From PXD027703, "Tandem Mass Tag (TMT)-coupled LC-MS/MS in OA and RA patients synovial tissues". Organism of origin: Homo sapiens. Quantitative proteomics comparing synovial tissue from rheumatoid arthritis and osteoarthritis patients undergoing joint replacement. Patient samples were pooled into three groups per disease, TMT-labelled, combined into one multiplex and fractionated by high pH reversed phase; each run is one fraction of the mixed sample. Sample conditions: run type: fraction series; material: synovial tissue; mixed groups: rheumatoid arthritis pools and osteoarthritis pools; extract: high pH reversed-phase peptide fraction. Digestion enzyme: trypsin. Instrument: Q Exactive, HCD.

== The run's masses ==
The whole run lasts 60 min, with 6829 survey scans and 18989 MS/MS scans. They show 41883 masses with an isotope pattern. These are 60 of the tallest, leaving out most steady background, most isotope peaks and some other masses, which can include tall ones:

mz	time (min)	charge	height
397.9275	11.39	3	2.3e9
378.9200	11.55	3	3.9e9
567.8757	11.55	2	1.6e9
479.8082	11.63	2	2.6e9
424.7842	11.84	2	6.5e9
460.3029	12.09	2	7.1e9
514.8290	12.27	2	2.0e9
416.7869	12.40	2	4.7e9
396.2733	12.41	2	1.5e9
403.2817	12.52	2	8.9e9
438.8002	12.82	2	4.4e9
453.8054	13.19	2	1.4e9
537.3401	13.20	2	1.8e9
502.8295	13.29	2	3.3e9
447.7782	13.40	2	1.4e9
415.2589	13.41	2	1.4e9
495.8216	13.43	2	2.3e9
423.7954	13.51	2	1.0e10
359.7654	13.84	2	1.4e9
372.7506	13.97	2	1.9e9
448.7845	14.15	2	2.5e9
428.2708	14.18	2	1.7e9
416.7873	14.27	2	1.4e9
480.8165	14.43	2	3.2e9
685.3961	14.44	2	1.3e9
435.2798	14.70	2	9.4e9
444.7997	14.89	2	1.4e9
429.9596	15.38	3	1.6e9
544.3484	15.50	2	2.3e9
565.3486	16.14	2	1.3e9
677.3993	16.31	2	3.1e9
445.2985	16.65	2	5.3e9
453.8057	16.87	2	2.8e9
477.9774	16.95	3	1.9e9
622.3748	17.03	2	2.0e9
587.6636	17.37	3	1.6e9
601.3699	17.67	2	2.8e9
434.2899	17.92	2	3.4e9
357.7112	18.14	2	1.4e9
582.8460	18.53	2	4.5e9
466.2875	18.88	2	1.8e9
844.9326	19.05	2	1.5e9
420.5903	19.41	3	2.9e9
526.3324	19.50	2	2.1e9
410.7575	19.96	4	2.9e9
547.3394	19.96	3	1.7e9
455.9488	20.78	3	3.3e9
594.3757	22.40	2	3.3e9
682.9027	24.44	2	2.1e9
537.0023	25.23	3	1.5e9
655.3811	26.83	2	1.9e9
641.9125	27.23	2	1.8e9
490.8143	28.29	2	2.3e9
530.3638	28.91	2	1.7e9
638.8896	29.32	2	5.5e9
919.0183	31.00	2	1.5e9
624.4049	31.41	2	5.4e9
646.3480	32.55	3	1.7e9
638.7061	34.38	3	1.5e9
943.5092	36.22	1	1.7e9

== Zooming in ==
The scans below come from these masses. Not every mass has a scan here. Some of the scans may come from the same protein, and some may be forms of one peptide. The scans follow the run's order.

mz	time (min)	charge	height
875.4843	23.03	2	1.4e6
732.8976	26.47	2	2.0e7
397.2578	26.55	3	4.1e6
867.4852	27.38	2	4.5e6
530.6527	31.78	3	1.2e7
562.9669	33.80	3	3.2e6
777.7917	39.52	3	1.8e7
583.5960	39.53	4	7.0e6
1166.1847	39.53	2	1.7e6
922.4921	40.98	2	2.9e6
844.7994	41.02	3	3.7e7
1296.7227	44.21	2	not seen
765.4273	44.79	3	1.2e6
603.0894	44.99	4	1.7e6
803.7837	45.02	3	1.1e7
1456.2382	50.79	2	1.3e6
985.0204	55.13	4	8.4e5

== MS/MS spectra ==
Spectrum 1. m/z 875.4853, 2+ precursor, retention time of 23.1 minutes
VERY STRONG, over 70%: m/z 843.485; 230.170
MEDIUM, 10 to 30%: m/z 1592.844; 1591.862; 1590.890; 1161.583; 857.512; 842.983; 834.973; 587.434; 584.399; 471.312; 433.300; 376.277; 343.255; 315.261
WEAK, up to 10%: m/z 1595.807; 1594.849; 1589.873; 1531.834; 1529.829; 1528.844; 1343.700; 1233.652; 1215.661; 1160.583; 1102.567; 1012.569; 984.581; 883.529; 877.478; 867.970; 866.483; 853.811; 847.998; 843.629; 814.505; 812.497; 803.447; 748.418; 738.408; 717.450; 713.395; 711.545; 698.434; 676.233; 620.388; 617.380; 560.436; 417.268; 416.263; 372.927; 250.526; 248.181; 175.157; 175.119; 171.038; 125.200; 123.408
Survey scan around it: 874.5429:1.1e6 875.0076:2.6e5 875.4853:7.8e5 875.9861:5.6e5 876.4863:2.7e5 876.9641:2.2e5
Ion assignments: {"y1": 376.277, "y4": 738.408, "b1": 343.255, "b2": 471.312, "b3": 584.399, "b4": 698.434, "b5": 812.497, "b6": 883.529, "b7": 1012.569, "y5-64": 803.447, "y8-64": 1102.567, "y9-64": 1215.661, "a1": 315.261, "prec-64(2+)": 843.485, "prec-18(2+)": 866.483, "intact tag": 230.170}
Peptide: [TMT6plex]-IQINNAENTM[Oxidation]K[TMT6plex]
Confidence: very strong, 99%
Alternatives: none
Protein: Laminin subunit alpha-4 (LAMA4, Q16363)

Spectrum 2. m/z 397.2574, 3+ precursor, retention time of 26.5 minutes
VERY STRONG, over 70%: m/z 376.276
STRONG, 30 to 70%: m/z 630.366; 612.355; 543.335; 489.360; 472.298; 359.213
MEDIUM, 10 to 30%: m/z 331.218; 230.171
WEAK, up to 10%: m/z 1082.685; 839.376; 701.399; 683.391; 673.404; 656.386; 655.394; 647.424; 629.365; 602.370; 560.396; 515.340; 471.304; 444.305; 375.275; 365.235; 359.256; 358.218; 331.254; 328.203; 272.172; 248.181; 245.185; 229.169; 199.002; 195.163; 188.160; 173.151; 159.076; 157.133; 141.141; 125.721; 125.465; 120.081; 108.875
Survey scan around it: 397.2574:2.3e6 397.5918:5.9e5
Ion assignments: {"y1": 376.276, "y2": 489.360, "y2(2+)": 245.185, "y3": 560.396, "y4": 647.424, "b1": 359.213, "b2": 472.298, "b3": 543.335, "b4": 630.366, "b5": 701.399, "b4-18": 612.355, "b5-18": 683.391, "a1": 331.218, "a2": 444.305, "a3": 515.340, "a4": 602.370, "a5": 673.404, "int. AS": 159.076, "intact tag": 230.171}
Peptide: [TMT6plex]-ELASALK[TMT6plex]
Confidence: moderate, 70%
Alternatives: [TMT6plex]-ELASAIK[TMT6plex] [very weak, 30%]
The sequence fits with Ile and with Leu.
Protein: Annexin A2 (ANXA2, P07355) (or a close relative)

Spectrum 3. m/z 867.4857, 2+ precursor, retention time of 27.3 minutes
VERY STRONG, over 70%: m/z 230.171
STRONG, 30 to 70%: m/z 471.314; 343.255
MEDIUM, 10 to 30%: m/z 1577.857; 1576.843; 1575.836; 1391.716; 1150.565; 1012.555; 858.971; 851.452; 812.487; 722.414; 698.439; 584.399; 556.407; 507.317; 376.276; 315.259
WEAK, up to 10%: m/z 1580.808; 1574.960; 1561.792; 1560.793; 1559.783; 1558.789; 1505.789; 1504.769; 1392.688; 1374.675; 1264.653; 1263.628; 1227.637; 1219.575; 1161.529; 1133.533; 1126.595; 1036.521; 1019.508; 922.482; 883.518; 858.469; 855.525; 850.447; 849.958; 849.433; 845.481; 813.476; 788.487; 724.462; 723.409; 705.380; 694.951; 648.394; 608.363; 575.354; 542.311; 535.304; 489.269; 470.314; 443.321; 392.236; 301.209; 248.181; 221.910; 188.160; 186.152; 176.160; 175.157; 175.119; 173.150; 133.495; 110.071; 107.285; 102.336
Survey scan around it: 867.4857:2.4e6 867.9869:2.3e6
Against scan 1, the neutral mass is about 16.00 Da lighter. Shared peaks include that scan's b1, b2, b3, b4, b5, b6, b7 and y1. Moved by the same mass: scan 1's y4 to 722.414.
Ion assignments: {"y1": 376.276, "y2": 507.317, "y3": 608.363, "y4": 722.414, "y5": 851.452, "y6": 922.482, "y7": 1036.521, "y8": 1150.565, "y10": 1391.716, "b1": 343.255, "b2": 471.314, "b3": 584.399, "b4": 698.439, "b5": 812.487, "b6": 883.518, "b7": 1012.555, "b8": 1126.595, "b9": 1227.637, "y4-17": 705.380, "y7-17": 1019.508, "y8-17": 1133.533, "y10-17": 1374.675, "a1": 315.259, "a2": 443.321, "a3": 556.407, "a6": 855.525, "prec-18(2+)": 858.469, "prec-17(2+)": 858.971, "intact tag": 230.171}
Peptide: [TMT6plex]-IQINNAENTMK[TMT6plex]
Confidence: very strong, 99%
Alternatives: none
Protein: Laminin subunit alpha-4 (LAMA4, Q16363)

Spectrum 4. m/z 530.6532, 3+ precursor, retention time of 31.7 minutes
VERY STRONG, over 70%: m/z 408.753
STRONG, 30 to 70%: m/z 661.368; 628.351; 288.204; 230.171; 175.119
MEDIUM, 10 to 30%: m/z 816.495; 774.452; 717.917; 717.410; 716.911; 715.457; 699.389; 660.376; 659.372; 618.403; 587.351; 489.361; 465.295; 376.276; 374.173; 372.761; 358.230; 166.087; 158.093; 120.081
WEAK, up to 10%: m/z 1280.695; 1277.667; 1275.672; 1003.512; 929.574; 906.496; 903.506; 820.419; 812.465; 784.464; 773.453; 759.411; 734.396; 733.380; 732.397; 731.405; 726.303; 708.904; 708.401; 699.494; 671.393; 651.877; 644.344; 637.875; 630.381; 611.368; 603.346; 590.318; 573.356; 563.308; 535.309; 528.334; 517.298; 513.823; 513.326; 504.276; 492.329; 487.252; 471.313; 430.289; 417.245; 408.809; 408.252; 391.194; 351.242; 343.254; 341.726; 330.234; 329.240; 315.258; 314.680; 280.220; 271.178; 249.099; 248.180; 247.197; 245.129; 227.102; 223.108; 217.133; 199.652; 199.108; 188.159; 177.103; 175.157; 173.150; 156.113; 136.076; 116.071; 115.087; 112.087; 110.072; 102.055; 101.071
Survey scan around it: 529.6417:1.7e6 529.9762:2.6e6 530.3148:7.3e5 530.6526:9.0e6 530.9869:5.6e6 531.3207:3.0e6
Ion assignments: {"y1": 175.119, "y2": 288.204, "y3": 417.245, "y5": 661.368, "y6": 774.452, "b2(2+)": 351.242, "b3": 816.495, "b3(2+)": 408.753, "b4(2+)": 465.295, "b5(2+)": 513.823, "b6(2+)": 587.351, "b7(2+)": 651.877, "y1-17": 158.093, "y2-17": 271.178, "y5-17": 644.344, "int. PFE": 374.173, "E immonium": 102.055, "R-17 immonium": 112.087, "F immonium": 120.081, "intact tag": 230.171}
Peptide: [TMT6plex]-K[TMT6plex]NDIPFELR
Confidence: very strong, 99%
Alternatives: none
Protein: Glutathione S-transferase theta-1 (GSTT1, P30711)

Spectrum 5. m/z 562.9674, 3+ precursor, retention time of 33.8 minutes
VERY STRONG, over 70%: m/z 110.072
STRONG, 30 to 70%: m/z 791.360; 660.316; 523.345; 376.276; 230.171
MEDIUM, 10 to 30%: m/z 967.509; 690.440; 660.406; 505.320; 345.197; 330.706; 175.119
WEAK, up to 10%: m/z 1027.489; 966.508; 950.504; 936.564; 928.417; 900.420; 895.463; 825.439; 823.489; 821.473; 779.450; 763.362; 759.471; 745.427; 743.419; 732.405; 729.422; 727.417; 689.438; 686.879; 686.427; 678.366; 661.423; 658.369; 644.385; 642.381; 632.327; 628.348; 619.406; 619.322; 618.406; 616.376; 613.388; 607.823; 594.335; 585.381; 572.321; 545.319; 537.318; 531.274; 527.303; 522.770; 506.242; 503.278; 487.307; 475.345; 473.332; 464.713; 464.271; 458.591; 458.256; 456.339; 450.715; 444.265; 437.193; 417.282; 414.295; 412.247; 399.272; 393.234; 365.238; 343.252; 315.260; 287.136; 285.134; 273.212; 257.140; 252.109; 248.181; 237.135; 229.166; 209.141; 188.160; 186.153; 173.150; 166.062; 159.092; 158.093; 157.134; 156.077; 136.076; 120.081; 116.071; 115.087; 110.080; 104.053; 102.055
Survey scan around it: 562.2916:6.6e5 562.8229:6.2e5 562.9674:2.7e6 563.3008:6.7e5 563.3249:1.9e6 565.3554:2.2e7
Ion assignments: {"y1": 376.276, "y2": 523.345, "y3": 660.406, "y3(2+)": 330.706, "y4": 759.471, "b1": 345.197, "b2": 531.274, "b3": 660.316, "b4": 791.360, "b5": 928.417, "b5(2+)": 464.713, "b6": 1027.489, "a2": 503.278, "a3": 632.327, "a4": 763.362, "a5": 900.420, "int. HV-28": 209.141, "int. HV": 237.135, "int. HF-28": 257.140, "int. HF": 285.134, "E immonium": 102.055, "M immonium": 104.053, "H immonium": 110.072, "F immonium": 120.081, "W immonium": 159.092, "intact tag": 230.171}
Peptide: [TMT6plex]-DWEMHVHFK[TMT6plex]
Confidence: very strong, 99%
Alternatives: none
Protein: Vesicular integral-membrane protein VIP36 (LMAN2, Q12907)

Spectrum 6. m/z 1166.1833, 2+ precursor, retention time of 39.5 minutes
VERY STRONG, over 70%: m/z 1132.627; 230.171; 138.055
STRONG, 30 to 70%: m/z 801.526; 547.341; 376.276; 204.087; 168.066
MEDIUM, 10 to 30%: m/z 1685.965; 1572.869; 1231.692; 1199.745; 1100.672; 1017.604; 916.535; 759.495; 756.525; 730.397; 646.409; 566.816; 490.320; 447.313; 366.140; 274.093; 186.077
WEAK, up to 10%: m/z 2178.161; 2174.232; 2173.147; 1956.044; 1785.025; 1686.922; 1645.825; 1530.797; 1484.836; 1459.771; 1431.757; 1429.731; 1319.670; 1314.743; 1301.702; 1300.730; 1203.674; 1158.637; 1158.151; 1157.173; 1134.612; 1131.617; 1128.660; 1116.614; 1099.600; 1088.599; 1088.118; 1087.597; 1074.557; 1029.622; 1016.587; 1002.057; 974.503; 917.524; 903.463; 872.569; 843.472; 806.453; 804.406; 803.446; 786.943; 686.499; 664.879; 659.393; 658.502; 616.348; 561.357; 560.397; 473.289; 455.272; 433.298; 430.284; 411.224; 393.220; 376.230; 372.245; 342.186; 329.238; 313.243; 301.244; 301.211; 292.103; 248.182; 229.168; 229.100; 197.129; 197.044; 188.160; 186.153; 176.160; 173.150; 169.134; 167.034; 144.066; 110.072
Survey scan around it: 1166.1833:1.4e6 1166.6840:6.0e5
Ion assignments: {"y1": 376.276, "y2": 490.320, "y3": 547.341, "y4": 646.409, "y5": 759.495, "y6": 872.569, "y8": 1100.672, "y9": 1199.745, "y14(2+)": 1002.057, "b1": 329.238, "b2": 686.499, "b3": 801.526, "b5": 1017.604, "b6": 1132.627, "b7": 1231.692, "b7(2+)": 616.348, "b8(2+)": 664.879, "b9": 1459.771, "b9(2+)": 730.397, "b10": 1572.869, "b10(2+)": 786.943, "b11": 1685.965, "b11(2+)": 843.472, "b12": 1785.025, "y2-17": 473.289, "a1": 301.244, "a2": 658.502, "prec-18(2+)": 1157.173, "int. VP-28": 169.134, "int. VP": 197.129, "int. PM": 229.100, "int. PMI": 342.186, "int. PMIL": 455.272, "intact tag": 230.171}
Peptide: [TMT6plex]-VK[TMT6plex]DTDDVPMILVGNK[TMT6plex]
Confidence: very strong, 99%
Alternatives: none
Protein: Ras-related protein Rap-1b (RAP1B, P61224) (or a close relative)

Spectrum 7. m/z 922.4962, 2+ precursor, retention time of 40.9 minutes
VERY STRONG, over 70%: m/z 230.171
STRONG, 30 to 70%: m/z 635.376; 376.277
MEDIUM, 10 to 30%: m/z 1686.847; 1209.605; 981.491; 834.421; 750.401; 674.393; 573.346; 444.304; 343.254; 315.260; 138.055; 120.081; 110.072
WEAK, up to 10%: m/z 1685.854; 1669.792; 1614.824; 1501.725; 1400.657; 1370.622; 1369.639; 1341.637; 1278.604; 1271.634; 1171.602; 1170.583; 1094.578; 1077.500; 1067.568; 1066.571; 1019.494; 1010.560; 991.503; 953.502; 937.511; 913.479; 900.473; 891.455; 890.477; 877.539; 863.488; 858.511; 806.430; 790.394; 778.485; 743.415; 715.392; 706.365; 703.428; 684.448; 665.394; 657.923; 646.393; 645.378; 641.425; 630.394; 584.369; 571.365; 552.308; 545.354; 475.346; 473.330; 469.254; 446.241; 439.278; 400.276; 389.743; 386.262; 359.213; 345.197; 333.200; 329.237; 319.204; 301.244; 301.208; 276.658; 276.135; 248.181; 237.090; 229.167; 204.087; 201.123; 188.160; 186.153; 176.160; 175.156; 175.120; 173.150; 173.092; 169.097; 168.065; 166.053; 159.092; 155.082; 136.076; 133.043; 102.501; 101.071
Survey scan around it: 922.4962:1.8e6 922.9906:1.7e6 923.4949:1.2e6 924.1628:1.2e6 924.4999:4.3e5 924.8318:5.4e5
Ion assignments: {"y1": 376.277, "y2": 475.346, "y3": 635.376, "y4": 750.401, "y5": 863.488, "y6": 1010.560, "y7": 1170.583, "y8": 1271.634, "y10": 1501.725, "b1": 343.254, "b2": 444.304, "b3": 573.346, "b4": 674.393, "b5": 834.421, "b6": 981.491, "b7": 1094.578, "b8": 1209.605, "b9": 1369.639, "a1": 315.260, "a3": 545.354, "a5": 806.430, "a6": 953.502, "a9": 1341.637, "prec-18(2+)": 913.479, "F immonium": 120.081, "C(cam) immonium": 133.043, "intact tag": 230.171}
Peptide: [TMT6plex]-LTETC[Carbamidomethyl]FLDC[Carbamidomethyl]VK[TMT6plex]
Confidence: strong, 90%
Alternatives: none
Protein: Mitochondrial import inner membrane translocase subunit Tim9 (TIMM9, Q9Y5J7)

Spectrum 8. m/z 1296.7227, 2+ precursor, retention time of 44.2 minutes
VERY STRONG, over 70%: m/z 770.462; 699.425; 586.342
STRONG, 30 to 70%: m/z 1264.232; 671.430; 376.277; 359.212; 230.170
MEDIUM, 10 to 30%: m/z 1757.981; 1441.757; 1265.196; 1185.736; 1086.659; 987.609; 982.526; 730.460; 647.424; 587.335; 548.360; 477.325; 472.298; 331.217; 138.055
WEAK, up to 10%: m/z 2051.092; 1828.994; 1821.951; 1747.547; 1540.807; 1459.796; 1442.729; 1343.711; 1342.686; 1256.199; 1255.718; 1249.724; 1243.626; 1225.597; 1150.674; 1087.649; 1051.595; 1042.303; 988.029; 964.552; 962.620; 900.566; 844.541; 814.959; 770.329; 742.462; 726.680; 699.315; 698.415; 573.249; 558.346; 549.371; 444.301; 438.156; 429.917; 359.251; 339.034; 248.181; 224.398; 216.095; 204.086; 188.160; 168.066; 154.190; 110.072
Ion assignments: none
Peptide: unknown

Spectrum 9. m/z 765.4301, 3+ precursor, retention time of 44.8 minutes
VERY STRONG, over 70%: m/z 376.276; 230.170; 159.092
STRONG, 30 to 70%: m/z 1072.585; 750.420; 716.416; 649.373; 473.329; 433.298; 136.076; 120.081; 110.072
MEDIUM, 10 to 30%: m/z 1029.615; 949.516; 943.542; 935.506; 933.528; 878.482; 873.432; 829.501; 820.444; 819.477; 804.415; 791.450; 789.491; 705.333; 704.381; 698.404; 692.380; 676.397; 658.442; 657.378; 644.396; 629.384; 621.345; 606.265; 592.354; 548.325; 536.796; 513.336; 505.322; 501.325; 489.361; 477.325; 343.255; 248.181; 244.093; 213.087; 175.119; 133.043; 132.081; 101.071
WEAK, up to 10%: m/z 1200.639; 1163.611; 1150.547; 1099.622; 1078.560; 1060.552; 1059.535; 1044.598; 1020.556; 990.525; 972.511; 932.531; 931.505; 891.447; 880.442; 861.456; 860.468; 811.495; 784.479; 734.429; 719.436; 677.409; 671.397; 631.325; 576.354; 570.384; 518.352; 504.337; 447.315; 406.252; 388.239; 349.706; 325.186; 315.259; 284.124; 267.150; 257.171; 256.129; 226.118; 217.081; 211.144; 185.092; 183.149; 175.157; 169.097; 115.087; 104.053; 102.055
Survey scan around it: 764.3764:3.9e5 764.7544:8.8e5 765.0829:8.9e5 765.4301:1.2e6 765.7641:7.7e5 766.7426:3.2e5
Ion assignments: {"y1": 376.276, "y2": 513.336, "y2(2+)": 257.171, "y3": 676.397, "b1": 343.255, "b3": 621.345, "b4": 692.380, "b5": 791.450, "b6": 878.482, "b7": 935.506, "b9": 1163.611, "y9-18(2+)": 671.397, "b6-18": 860.468, "a1": 315.259, "Q immonium": 101.071, "H immonium": 110.072, "Y immonium": 136.076, "intact tag": 230.170}
Peptide: [TMT6plex]-IYDAVSGIDTQIIYHK[TMT6plex]
Confidence: very strong, 99%
Alternatives: none
Protein: Laminin subunit alpha-4 (LAMA4, Q16363)

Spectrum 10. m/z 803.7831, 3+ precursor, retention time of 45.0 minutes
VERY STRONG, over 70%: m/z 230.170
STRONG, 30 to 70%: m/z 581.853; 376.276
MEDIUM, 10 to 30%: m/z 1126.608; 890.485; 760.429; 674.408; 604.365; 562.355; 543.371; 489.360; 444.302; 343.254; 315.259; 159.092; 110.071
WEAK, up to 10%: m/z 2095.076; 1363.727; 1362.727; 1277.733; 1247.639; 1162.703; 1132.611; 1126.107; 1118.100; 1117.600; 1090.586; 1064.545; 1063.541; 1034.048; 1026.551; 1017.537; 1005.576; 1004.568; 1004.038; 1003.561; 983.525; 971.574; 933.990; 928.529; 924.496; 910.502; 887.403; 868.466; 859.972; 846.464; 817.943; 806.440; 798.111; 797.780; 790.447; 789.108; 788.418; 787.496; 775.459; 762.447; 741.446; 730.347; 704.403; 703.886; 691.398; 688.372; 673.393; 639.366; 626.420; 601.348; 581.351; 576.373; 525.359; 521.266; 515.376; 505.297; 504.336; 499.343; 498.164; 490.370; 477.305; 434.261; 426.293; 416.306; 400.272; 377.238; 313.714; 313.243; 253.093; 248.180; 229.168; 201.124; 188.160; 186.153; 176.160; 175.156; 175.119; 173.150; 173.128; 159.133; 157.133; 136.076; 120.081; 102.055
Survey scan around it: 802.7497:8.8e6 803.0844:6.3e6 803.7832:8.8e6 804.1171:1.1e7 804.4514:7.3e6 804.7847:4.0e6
Ion assignments: {"y1": 376.276, "y2": 562.355, "y3": 691.398, "y5": 1162.703, "y5(2+)": 581.853, "y6": 1277.733, "y6(2+)": 639.366, "y7(2+)": 703.886, "y8(2+)": 760.429, "y9(2+)": 817.943, "y10(2+)": 868.466, "y11(2+)": 933.990, "y12(2+)": 983.525, "y13(2+)": 1034.048, "b1": 343.254, "b2": 444.302, "b3": 543.371, "b4": 674.408, "b5": 775.459, "b6": 890.485, "b7": 1003.561, "b8": 1132.611, "b9": 1247.639, "b11(2+)": 859.972, "b12(2+)": 924.496, "b13(2+)": 1017.537, "y3-18": 673.393, "y4-17": 788.418, "b2-18": 426.293, "b3-18": 525.359, "a1": 315.259, "a2": 416.306, "a3": 515.376, "prec-18(3+)": 797.780, "prec-17(3+)": 798.111, "int. TV-28": 173.128, "int. TV": 201.124, "int. K[TMT6plex]NE": 601.348, "E immonium": 102.055, "W immonium": 159.092, "intact tag": 230.170}
Peptide: [TMT6plex]-LTVMTDLEDK[TMT6plex]NEWK[TMT6plex]
Confidence: very strong, 99%
Alternatives: none
Protein: Vesicular integral-membrane protein VIP36 (LMAN2, Q12907)

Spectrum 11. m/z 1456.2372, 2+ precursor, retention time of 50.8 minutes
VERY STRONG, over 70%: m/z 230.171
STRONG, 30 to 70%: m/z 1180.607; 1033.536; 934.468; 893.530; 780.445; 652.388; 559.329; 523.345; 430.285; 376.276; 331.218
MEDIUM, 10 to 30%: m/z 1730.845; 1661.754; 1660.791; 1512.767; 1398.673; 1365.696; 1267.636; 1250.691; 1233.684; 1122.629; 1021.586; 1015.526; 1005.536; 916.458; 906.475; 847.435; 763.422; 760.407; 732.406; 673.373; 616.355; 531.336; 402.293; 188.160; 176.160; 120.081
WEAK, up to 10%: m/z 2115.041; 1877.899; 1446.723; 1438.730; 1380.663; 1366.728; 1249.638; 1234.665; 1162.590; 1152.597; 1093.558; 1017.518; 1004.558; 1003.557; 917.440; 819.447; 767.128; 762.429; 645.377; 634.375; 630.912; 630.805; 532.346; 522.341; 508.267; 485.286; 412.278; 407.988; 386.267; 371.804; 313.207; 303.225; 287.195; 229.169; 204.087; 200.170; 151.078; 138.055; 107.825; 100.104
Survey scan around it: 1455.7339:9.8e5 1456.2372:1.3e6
Ion assignments: {"y1": 376.276, "y2": 523.345, "y3": 652.388, "y4": 780.445, "y5": 893.530, "y6": 1021.586, "y7": 1122.629, "y8": 1250.691, "y10": 1512.767, "y12": 1730.845, "b1": 331.218, "b2": 430.285, "b3": 559.329, "b4": 616.355, "b5": 673.373, "b6": 760.407, "b7": 847.435, "b8": 934.468, "b9": 1033.536, "b10": 1180.607, "b11": 1267.636, "b12": 1398.673, "b14": 1660.791, "y3-18": 634.375, "y4-18": 762.429, "y4-17": 763.422, "y6-17": 1004.558, "y8-17": 1233.684, "b2-18": 412.278, "b8-18": 916.458, "b9-18": 1015.526, "b10-18": 1162.590, "b11-18": 1249.638, "b12-18": 1380.663, "a1": 303.225, "a2": 402.293, "a3": 531.336, "a5": 645.377, "a6": 732.406, "a8": 906.475, "a9": 1005.536, "prec-18(2+)": 1446.723, "F immonium": 120.081, "intact tag": 230.171}
Peptide: [TMT6plex]-TVEGGSSSVFSMFDQTQIQEFK[TMT6plex] with an M+1 precursor
Confidence: very strong, 99%
Alternatives: none
Protein: Myosin regulatory light chain 11 (MYL11, Q96A32)

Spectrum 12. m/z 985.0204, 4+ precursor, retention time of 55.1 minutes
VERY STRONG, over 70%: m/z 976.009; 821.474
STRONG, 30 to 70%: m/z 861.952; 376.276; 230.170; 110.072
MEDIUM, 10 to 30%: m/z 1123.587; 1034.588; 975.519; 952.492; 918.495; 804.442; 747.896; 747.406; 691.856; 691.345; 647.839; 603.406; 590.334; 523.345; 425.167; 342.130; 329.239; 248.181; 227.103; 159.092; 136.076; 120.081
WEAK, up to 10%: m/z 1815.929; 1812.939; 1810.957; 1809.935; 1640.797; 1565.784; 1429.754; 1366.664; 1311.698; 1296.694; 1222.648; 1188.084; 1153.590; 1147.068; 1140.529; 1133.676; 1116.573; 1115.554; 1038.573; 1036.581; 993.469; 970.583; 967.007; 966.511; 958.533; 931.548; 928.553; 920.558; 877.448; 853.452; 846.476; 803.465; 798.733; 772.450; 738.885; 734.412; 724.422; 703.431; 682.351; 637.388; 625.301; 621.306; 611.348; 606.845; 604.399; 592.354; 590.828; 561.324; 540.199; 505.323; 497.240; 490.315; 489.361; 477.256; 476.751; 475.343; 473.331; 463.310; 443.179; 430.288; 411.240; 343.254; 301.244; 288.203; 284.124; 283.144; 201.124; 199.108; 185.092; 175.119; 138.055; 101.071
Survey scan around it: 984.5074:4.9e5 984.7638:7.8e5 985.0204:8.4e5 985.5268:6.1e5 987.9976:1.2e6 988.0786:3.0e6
Ion assignments: {"y1": 376.276, "y2": 523.345, "y3": 637.388, "y4": 724.422, "y5": 821.474, "y5(2+)": 411.240, "y8": 1034.588, "b4": 920.558, "b8(2+)": 647.839, "b10(2+)": 747.896, "b11(2+)": 804.442, "b12(2+)": 861.952, "b13(2+)": 918.495, "b14(2+)": 976.009, "y5-18": 803.465, "b9-18(2+)": 682.351, "b10-18(2+)": 738.885, "b14-18(2+)": 967.007, "b18-18(2+)": 1188.084, "int. PS": 185.092, "int. PE-28": 199.108, "int. SL": 201.124, "int. PE": 227.103, "int. DPE": 342.130, "int. PEDT": 443.179, "F immonium": 120.081, "Y immonium": 136.076, "intact tag": 230.170}
Peptide: [TMT6plex]-K[TMT6plex]GEFSGDDSLLDLDPEDTVFYVGGVPSNFK[TMT6plex] with an M+2 precursor
Confidence: strong, 90%
Alternatives: none
Protein: Laminin subunit alpha-4 (LAMA4, Q16363)

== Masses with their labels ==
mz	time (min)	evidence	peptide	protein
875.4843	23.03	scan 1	[TMT6plex]-IQINNAENTM[Oxidation]K[TMT6plex]	LAMA4
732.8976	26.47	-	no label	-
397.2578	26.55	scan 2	[TMT6plex]-ELASALK[TMT6plex] (I or L uncertain)	ANXA2 (or a close relative)
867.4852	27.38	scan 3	[TMT6plex]-IQINNAENTMK[TMT6plex]	LAMA4
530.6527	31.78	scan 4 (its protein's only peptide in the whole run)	[TMT6plex]-K[TMT6plex]NDIPFELR	GSTT1 (rests on one peptide)
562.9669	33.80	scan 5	[TMT6plex]-DWEMHVHFK[TMT6plex]	LMAN2
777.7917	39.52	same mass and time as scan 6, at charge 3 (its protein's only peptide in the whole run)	[TMT6plex]-VK[TMT6plex]DTDDVPMILVGNK[TMT6plex]	RAP1B (or a close relative) (rests on one peptide)
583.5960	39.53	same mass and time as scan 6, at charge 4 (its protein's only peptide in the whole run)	[TMT6plex]-VK[TMT6plex]DTDDVPMILVGNK[TMT6plex]	RAP1B (or a close relative) (rests on one peptide)
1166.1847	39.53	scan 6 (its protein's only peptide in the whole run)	[TMT6plex]-VK[TMT6plex]DTDDVPMILVGNK[TMT6plex]	RAP1B (or a close relative) (rests on one peptide)
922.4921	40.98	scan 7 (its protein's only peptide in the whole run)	[TMT6plex]-LTETC[Carbamidomethyl]FLDC[Carbamidomethyl]VK[TMT6plex]	TIMM9 (rests on one peptide)
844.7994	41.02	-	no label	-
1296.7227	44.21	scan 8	no label	-
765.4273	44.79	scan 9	[TMT6plex]-IYDAVSGIDTQIIYHK[TMT6plex]	LAMA4
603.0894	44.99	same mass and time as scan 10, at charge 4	[TMT6plex]-LTVMTDLEDK[TMT6plex]NEWK[TMT6plex]	LMAN2
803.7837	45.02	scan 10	[TMT6plex]-LTVMTDLEDK[TMT6plex]NEWK[TMT6plex]	LMAN2
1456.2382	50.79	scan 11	[TMT6plex]-TVEGGSSSVFSMFDQTQIQEFK[TMT6plex] with an M+1 precursor	MYL11
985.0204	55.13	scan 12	[TMT6plex]-K[TMT6plex]GEFSGDDSLLDLDPEDTVFYVGGVPSNFK[TMT6plex] with an M+2 precursor	LAMA4

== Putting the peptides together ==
- Scans 1, 3, 9 and 12: 3 peptides of Laminin subunit alpha-4 (LAMA4, Q16363). These scans cover residues 337-347, 651-666 and 963-992 of its 1823 residues.
- Scans 5 and 10: 2 peptides of Vesicular integral-membrane protein VIP36 (LMAN2, Q12907). These scans cover residues 111-119 and 224-237 of its 356 residues.